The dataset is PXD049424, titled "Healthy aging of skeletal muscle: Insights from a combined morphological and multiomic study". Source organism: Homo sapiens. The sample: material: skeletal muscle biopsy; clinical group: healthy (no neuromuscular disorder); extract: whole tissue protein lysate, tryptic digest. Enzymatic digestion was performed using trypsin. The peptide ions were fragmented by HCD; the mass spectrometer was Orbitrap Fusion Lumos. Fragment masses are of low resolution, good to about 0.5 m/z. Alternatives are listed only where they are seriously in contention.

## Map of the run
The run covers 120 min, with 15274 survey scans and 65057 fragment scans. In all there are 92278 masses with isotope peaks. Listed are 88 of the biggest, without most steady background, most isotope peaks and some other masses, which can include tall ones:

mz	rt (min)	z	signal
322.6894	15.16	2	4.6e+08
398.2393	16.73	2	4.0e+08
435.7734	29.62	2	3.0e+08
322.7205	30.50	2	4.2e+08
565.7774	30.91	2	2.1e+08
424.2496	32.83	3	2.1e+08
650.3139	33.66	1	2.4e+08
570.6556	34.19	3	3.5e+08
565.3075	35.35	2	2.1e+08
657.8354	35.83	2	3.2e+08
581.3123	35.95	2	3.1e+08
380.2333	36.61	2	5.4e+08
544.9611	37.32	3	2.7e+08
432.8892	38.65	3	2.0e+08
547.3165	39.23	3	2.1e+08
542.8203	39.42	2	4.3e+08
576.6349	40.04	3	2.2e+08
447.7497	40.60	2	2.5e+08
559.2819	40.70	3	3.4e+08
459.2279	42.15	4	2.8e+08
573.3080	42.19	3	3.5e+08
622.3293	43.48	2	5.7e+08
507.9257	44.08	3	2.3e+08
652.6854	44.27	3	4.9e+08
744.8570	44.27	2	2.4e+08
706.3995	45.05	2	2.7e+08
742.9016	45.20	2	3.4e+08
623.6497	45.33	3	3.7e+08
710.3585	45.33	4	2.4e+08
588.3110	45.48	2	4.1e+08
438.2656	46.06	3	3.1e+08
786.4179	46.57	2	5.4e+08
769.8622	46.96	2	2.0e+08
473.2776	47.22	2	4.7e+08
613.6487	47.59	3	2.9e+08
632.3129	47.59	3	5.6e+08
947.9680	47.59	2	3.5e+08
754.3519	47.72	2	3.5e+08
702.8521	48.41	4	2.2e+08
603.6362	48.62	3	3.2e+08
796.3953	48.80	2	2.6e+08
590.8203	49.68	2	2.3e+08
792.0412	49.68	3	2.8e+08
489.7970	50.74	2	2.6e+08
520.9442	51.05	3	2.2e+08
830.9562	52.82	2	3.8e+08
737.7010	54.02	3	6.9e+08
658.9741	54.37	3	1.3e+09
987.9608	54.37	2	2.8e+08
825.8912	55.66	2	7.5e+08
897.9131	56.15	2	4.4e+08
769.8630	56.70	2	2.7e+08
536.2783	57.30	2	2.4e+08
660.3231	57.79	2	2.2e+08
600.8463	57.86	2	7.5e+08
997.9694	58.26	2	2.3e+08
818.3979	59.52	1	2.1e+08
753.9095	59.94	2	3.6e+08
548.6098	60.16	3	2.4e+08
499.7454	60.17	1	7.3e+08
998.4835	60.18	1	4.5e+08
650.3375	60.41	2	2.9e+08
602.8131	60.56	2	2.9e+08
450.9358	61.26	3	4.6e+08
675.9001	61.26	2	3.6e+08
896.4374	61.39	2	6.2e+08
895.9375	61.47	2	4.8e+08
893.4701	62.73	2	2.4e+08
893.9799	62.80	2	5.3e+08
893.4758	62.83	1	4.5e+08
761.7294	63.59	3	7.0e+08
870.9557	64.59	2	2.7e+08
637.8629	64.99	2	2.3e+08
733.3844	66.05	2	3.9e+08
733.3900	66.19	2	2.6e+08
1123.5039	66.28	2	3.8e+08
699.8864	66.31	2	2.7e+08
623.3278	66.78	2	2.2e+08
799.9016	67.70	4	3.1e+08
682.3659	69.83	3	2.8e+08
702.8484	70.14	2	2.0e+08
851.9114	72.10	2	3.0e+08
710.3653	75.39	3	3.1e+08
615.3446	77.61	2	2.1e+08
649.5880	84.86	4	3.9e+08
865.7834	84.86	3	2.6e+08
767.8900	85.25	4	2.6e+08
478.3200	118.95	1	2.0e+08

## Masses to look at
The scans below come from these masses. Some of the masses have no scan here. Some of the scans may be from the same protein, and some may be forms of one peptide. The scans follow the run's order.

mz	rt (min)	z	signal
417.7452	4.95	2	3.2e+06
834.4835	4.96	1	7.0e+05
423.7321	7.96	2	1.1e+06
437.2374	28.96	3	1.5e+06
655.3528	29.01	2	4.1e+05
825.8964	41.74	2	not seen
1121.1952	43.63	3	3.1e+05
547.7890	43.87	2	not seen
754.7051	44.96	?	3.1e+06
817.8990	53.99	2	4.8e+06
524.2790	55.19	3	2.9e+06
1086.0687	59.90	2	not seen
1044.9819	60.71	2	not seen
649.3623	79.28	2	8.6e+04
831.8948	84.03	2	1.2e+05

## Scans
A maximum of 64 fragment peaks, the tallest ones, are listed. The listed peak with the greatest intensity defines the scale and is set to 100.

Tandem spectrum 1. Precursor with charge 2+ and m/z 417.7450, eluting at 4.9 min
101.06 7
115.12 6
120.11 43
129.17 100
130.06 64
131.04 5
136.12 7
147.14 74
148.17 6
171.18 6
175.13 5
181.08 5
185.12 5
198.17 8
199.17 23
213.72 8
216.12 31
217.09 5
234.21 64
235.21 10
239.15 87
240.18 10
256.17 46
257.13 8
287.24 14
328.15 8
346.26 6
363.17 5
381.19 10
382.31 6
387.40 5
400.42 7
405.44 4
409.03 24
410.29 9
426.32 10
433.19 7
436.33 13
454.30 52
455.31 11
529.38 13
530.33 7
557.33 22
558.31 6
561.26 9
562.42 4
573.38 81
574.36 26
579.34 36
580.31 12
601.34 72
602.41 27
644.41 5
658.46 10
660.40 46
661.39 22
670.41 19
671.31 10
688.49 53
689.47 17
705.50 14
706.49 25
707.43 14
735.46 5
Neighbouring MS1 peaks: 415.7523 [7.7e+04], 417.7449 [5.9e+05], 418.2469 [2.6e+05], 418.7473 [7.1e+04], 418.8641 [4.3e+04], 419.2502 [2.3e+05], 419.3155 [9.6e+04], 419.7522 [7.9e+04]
Matched peaks:
- y1-18, 129.17
- b2-17, 239.15
- y1, 147.14
- b5, 601.34
- y2, 234.21
- b6, 688.49
- b4, 454.30
- b2, 256.17
- immonium F, 120.11
- y5, 579.34
- b5 13C, 602.41
- p-18^2, 409.03
- b6-18, 670.41
- b6 13C, 689.47
- b4-18, 436.33
- y5 13C, 580.31
- b4 13C, 455.31
- y3, 381.19
- b6-18 13C, 671.31
- a4, 426.32
- y3-18, 363.17
- y6, 735.46
Peptide: VRPTFSK [almost certain]

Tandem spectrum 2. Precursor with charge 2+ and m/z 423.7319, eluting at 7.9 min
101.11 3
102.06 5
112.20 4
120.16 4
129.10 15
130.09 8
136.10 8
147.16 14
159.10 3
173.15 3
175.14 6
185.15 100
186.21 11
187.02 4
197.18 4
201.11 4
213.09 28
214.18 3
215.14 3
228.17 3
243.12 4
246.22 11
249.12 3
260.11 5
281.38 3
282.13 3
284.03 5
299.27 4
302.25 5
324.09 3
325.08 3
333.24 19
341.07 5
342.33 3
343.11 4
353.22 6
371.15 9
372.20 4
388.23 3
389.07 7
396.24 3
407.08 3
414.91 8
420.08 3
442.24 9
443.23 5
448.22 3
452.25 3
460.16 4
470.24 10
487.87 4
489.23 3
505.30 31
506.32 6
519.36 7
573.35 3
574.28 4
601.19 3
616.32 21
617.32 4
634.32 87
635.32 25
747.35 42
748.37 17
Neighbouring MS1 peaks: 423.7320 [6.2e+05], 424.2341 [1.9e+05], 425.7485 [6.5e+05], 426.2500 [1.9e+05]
Matched peaks:
- a2, 185.15
- y6, 634.32
- y7, 747.35
- y5, 505.30
- b2, 213.09
- y6 13C, 635.32
- y6-18, 616.32
- y3, 333.24
- y7 13C, 748.37
- y1-18, 129.10
- y1, 147.16
- y2, 246.22
- y5 13C, 506.32
- y2-18, 228.17
- a6, 573.35
- b3, 342.33
- y4, 448.22
Peptide: VLEGDSVK [almost certain]

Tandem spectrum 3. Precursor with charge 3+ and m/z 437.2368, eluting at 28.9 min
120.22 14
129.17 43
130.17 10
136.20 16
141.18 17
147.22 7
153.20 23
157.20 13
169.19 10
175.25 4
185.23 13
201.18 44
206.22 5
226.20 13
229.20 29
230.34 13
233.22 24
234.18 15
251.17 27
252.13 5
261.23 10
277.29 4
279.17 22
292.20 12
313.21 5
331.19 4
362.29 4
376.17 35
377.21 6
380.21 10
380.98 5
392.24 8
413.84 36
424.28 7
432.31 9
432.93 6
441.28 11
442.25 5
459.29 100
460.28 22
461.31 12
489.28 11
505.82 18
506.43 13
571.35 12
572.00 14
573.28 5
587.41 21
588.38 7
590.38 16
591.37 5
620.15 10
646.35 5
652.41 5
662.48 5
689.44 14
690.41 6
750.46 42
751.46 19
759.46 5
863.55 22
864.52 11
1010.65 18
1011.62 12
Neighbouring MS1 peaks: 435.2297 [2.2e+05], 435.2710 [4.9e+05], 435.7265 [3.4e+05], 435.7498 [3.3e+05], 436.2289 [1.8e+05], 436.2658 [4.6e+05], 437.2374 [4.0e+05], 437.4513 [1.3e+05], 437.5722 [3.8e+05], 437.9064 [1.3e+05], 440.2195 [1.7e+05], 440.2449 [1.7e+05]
Matched peaks:
- y4, 459.29
- y1-18, 129.17
- y6, 750.46
- y10^3, 413.84
- y6^2, 376.17
- y6^3, 251.17
- y7, 863.55
- y4 13C, 460.28
- y5, 587.41
- y6 13C, 751.46
- y8^2, 505.82
- y8, 1010.65
- a2, 141.18
- immonium Y, 136.20
- y2, 234.18
- immonium F, 120.22
- y8 13C, 1011.62
- y9^2, 571.35
- y7 13C, 864.52
- y4-18, 441.28
- b2, 169.19
- y10^2, 620.15
- y7^2, 432.31
- y1, 147.22
- y5 13C, 588.38
- y3, 362.29
Peptide: APMFIYKPQSK [almost certain]

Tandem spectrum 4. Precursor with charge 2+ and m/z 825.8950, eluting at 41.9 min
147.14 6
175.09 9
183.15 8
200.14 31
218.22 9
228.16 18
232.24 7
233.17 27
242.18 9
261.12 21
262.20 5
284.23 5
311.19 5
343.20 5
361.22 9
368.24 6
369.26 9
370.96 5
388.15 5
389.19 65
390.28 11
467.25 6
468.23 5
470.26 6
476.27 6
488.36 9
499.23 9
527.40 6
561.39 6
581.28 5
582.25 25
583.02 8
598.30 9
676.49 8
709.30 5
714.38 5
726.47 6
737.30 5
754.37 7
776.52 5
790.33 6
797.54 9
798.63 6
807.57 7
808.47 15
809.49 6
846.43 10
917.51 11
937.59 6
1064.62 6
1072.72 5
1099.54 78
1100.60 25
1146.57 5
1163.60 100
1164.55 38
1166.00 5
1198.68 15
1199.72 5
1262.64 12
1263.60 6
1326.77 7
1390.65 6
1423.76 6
Matched peaks:
- y10, 1163.60
- b3, 389.19
- y10 13C, 1164.55
- a2, 233.17
- y10^2, 582.25
- b2, 261.12
- y11, 1262.64
- b3 13C, 390.28
- y1, 175.09
- y3 or a3, 361.22
- b4, 488.36
- y6, 676.49
- y2, 232.24
- y11 13C, 1263.60
- y8, 937.59
- y4, 476.27
- b4-18, 470.26
- y12, 1390.65
- y10-17, 1146.57
- b6, 714.38
- y3-18, 343.20
Peptide: FIQVPENM(+15.99)SIDEGR [almost certain]

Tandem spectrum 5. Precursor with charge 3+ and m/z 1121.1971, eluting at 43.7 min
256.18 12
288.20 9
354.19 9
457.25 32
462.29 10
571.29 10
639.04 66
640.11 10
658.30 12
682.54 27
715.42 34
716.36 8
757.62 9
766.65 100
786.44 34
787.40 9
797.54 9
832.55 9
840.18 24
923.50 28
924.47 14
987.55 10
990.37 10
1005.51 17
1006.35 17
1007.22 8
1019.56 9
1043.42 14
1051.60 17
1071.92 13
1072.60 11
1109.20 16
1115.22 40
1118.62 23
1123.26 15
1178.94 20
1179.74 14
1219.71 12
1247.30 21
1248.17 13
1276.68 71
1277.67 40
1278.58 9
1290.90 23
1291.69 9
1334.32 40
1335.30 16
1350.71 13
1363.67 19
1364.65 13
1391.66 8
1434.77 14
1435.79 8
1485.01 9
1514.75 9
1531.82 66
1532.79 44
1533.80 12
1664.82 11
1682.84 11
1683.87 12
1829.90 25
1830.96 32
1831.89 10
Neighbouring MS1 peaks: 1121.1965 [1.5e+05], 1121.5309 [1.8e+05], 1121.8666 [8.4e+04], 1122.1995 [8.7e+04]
Matched peaks:
- y15^2, 766.65
- y12, 1276.68
- y15, 1531.82
- y12^2, 639.04
- y15 13C, 1532.79
- y12 13C, 1277.67
- y26^2, 1334.32
- p-18^3, 1115.22
- y8, 786.44
- y7, 715.42
- y4, 457.25
- b18 13C, 1830.96
- y9, 923.50
- y13^2, 682.54
- b18, 1829.90
- y16^2, 840.18
- b11, 1118.62
- y25^2, 1290.90
- y24^2, 1247.30
- y23^2, 1178.94
- y13, 1363.67
- b10, 1005.51
- y10, 1051.60
- y9 13C, 924.47
- y14, 1434.77
- y13 13C, 1364.65
- y32^3 or y21^2, 1071.92
- b13, 1350.71
- b12 or b24^2, 1219.71
- b17 13C, 1683.87
- y6, 658.30
- b17, 1682.84
- b17-18, 1664.82
- y29^3 or b20-18^2, 990.37
- b5-18 or y9^2, 462.29
- y5, 571.29
- b10-18, 987.55
- y8 13C, 787.40
- b3-18, 288.20
- b16-18^2, 797.54
- y29^2, 1485.01
- y15-17, 1514.75
- y14 13C, 1435.79
- y7 13C, 716.36
Peptide: FSASSTLSSHITMSSSAFPASPKQHAGSNPGQR isolated at M+1 [less likely]; else FSASSTLSSHITMSSSAFPASPKQ(+0.98)HAGSNPGQR [less likely]

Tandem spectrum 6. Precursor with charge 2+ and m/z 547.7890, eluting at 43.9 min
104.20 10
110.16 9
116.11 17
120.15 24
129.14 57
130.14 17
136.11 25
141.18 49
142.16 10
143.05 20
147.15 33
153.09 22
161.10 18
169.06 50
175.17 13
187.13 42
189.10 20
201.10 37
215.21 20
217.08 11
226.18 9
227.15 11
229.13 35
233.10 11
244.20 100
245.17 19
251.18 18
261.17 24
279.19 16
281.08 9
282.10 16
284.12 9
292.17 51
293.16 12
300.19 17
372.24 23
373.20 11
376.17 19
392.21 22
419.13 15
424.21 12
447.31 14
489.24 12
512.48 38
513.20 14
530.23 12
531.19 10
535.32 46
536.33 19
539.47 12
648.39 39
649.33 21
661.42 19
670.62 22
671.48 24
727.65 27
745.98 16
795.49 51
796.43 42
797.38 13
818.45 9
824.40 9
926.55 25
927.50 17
Compared with scan 3, this peptide measures about 215.13 Da lighter. Shared peaks include scan 3's b2. Shifted by that mass: that scan's y3 to 147.15 (y1 here), y4 to 244.20 (y2 here), y5 to 372.24 (y3 here), y6 to 535.32 (y4 here), y7 to 648.39 (y5 here).
Matched peaks:
- y2, 244.20
- y1-18, 129.14
- y6, 795.49
- b2, 169.06
- a2, 141.18
- y4, 535.32
- y5, 648.39
- y8^2, 512.48
- y1, 147.15
- y7, 926.55
- immonium Y, 136.11
- immonium F, 120.15
- y3, 372.24
- y5 13C, 649.33
- y4 13C, 536.33
- y7 13C, 927.50
- b3, 300.19
- b3-18, 282.10
- b4, 447.31
- y2-17, 227.15
- immonium M, 104.20
- y2-18, 226.18
Peptide: APMFIYKPQ [almost certain]

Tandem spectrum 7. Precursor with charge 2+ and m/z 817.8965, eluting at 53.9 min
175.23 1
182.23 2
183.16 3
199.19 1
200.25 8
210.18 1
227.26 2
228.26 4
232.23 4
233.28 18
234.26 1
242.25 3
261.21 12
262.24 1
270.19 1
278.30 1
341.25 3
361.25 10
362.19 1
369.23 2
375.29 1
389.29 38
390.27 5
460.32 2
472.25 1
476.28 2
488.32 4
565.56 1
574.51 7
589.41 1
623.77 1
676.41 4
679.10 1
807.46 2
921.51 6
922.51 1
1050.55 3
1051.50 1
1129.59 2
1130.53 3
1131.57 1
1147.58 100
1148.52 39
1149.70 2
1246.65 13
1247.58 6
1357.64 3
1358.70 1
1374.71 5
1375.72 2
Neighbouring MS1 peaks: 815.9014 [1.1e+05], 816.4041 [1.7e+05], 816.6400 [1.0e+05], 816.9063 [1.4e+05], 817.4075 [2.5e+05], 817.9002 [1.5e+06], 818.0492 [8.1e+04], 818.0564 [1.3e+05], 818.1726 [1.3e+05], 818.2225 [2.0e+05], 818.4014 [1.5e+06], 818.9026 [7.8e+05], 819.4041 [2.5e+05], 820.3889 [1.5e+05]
Relative to scan 4, this peptide measures about 16.00 Da lighter. Shared peaks include scan 4's b2, b3, b4, y1, y2, y4 and y6. Moved by the same mass, divided by the ion's charge: scan 4's y8 to 921.51, y10 to 1147.58, y10^2 to 574.51, y11 to 1246.65, y12 to 1374.71.
Matched peaks:
- y10, 1147.58
- y10 13C, 1148.52
- b3, 389.29
- a2, 233.28
- y11, 1246.65
- b2, 261.21
- y3 or a3, 361.25
- y10^2, 574.51
- y11 13C, 1247.58
- y8, 921.51
- y12, 1374.71
- b3 13C, 390.27
- y6, 676.41
- y2, 232.23
- b4, 488.32
- y9, 1050.55
- y10-17, 1130.53
- y12-17, 1357.64
- y10-18, 1129.59
- a4, 460.32
- y4, 476.28
- y8 13C, 922.51
- y1, 175.23
- y9 13C, 1051.50
- y10-17 13C, 1131.57
- y12-17 13C, 1358.70
- y5, 589.41
Peptide: FIQVPENMSIDEGR [almost certain]

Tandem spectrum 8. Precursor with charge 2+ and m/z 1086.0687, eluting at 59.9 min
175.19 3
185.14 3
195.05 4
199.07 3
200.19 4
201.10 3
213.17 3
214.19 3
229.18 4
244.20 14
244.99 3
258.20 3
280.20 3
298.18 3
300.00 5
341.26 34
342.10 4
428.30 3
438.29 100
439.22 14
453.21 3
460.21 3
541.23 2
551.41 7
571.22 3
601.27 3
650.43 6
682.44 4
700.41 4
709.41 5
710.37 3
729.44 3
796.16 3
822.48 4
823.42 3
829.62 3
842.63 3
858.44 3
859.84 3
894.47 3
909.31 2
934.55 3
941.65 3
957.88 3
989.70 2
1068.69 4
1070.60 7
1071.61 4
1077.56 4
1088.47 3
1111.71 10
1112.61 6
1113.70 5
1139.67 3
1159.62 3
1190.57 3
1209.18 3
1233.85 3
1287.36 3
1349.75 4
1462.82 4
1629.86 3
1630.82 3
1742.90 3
Matched peaks:
- y4, 438.29
- y3, 341.26
- y2, 244.20
- y4 13C, 439.22
- b10, 1070.60
- y5, 551.41
- y7, 709.41
- b10 13C, 1071.61
- b7-18, 682.44
- b13, 1462.82
- b12, 1349.75
- b7, 700.41
- y8, 822.48
- y15^2, 829.62
- b2, 213.17
- b9, 941.65
- b6, 601.27
- a2, 185.14
Peptide: VLEGDSVKLEC(+47.98)QISAIPPPK [highly likely]

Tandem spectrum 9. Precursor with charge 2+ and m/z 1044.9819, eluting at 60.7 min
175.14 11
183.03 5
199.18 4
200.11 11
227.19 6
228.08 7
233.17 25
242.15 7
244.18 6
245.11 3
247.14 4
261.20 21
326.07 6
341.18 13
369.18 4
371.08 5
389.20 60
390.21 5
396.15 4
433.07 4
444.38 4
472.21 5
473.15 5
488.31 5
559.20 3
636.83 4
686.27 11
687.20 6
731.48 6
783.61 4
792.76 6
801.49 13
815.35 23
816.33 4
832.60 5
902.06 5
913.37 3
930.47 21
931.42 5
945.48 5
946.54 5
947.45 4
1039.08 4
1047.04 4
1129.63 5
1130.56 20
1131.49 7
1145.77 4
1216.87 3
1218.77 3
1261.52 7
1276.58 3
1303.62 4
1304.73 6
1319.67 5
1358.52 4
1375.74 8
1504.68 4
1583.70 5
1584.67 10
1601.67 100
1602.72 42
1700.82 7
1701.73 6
Compared with scan 7, this peptide measures about 454.17 Da heavier. Recurring here: scan 7's b2, b3, b4 and y1. Moved by the same mass: that scan's y2 to 686.27 (y5 here), y4 to 930.47 (y7 here), y6 to 1130.56 (y9 here), y9 to 1504.68 (y12 here), y10 to 1601.67 (y13 here).
Matched peaks:
- y13, 1601.67
- b3, 389.20
- y13 13C, 1602.72
- a2, 233.17
- y6, 815.35
- b2, 261.20
- y7, 930.47
- y9, 1130.56
- y13^2, 801.49
- y1, 175.14
- y5, 686.27
- y13-17, 1584.67
- y11 or a12, 1375.74
- y10, 1261.52
- y14, 1700.82
- y9 13C, 1131.49
- y2, 326.07
- b2-17, 244.18
- y14 13C, 1701.73
- y5 13C, 687.20
- b3-18, 371.08
- y3, 473.15
- b4, 488.31
- y13-18, 1583.70
- y7 13C, 931.42
- b3 13C, 390.21
- y11-17, 1358.52
- y12, 1504.68
- y6 13C, 816.33
- y7-17, 913.37
Peptide: FIQVPENMSIDEGRFC(+47.98)R [highly likely]

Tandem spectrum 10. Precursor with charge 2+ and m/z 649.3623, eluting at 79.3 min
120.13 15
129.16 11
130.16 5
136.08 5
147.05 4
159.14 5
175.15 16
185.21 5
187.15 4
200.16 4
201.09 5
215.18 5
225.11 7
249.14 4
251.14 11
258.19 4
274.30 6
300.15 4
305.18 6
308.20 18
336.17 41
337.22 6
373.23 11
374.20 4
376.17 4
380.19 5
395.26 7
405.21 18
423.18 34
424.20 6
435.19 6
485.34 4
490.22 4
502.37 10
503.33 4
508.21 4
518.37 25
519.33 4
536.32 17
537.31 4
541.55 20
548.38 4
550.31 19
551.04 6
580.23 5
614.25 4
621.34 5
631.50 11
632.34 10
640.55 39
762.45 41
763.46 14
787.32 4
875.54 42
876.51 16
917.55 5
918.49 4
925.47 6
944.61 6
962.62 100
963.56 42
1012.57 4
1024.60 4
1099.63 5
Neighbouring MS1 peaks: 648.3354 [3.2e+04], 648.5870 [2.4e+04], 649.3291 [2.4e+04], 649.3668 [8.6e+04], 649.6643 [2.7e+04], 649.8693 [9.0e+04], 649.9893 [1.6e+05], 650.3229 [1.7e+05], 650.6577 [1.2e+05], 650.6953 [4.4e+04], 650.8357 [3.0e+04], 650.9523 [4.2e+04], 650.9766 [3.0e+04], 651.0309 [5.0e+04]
Matched peaks:
- y8, 962.62
- y7, 875.54
- y8 13C, 963.56
- b3, 336.17
- y6, 762.45
- p-18^2, 640.55
- b4, 423.18
- b5-18, 518.37
- y9-18^2, 541.55
- y9^2, 550.31
- b4-18, 405.21
- a3, 308.20
- b5, 536.32
- y1, 175.15
- y7 13C, 876.51
- immonium F, 120.13
- y6 13C, 763.46
- y3, 373.23
- b6-18 or y5-18, 631.50
- y4, 502.37
- a4, 395.26
- b8, 925.47
- y8-18, 944.61
- y2, 274.30
- b4 13C, 424.20
- y9, 1099.63
- a6, 621.34
- b5 13C, 537.31
- b9, 1024.60
- y4-17, 485.34
- b5-18 13C, 519.33
- y3 13C, 374.20
- y4 13C, 503.33
Peptide: (+27.99)-GLHSLIFEVVR [highly likely]

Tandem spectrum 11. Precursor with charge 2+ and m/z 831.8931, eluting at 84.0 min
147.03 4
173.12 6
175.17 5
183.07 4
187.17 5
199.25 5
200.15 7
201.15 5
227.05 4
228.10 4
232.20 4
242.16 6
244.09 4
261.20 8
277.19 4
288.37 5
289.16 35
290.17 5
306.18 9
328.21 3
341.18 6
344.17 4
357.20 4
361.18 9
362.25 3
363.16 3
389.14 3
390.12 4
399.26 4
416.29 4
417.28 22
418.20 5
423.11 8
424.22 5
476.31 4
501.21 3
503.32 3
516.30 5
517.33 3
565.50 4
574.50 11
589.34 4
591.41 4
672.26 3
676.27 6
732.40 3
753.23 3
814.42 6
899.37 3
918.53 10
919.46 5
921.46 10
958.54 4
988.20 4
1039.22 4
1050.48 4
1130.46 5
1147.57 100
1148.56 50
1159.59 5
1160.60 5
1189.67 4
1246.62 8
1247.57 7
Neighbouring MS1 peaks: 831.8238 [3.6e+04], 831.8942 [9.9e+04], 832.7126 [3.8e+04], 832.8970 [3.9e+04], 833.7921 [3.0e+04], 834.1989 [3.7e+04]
Compared with scan 7, this peptide measures about 27.99 Da heavier. The peaks in common include scan 7's y4, y5, y6, y8, y9, y10, y10^2 and y11. Moved by the same mass: scan 7's b2 to 289.16, b3 to 417.28, b4 to 516.30.
Matched peaks:
- y10, 1147.57
- y10 13C, 1148.56
- b2, 289.16
- b3, 417.28
- y10^2, 574.50
- y8, 921.46
- y3, 361.18
- a2, 261.20
- y11, 1246.62
- y11 13C, 1247.57
- y6, 676.27
- y1, 175.17
- b3 13C, 418.20
- b4, 516.30
- y10-17, 1130.46
- a10, 1159.59
- y9, 1050.48
- y4, 476.31
- y3-17, 344.17
- y5, 589.34
- b3-18, 399.26
- y2, 232.20
- y3 13C, 362.25
Peptide: (+27.99)-FIQVPENMSIDEGR [highly likely]

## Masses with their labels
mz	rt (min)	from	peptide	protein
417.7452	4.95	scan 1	VRPTFSK	MYOT
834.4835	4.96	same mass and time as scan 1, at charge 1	VRPTFSK	MYOT
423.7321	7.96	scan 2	VLEGDSVK	MYOT
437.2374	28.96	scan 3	APMFIYKPQSK	MYOT
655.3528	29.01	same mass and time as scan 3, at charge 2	APMFIYKPQSK	MYOT
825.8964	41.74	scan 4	FIQVPENM(+15.99)SIDEGR	MYOT
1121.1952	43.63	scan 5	FSASSTLSSHITMSSSAFPASPKQHAGSNPGQR isolated at M+1 (only a guess)	MYOT, if the peptide is right
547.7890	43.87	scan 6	APMFIYKPQ	MYOT
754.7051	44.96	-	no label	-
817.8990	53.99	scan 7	FIQVPENMSIDEGR	MYOT
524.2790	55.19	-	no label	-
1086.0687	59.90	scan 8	VLEGDSVKLEC(+47.98)QISAIPPPK	MYOT
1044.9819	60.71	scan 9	FIQVPENMSIDEGRFC(+47.98)R	MYOT
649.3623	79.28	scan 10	(+27.99)-GLHSLIFEVVR	MYOT
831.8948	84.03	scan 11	(+27.99)-FIQVPENMSIDEGR	MYOT

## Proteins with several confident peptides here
- Scans 1, 2, 3, 4, 6, 7, 8, 9, 10 and 11: 8 peptides of Myotilin (MYOT, Q9UBF9). These scans cover residues 252-268, 304-314, 348-358, 360-379 and 456-462 of its 498 residues. Scan 5 may belong here too.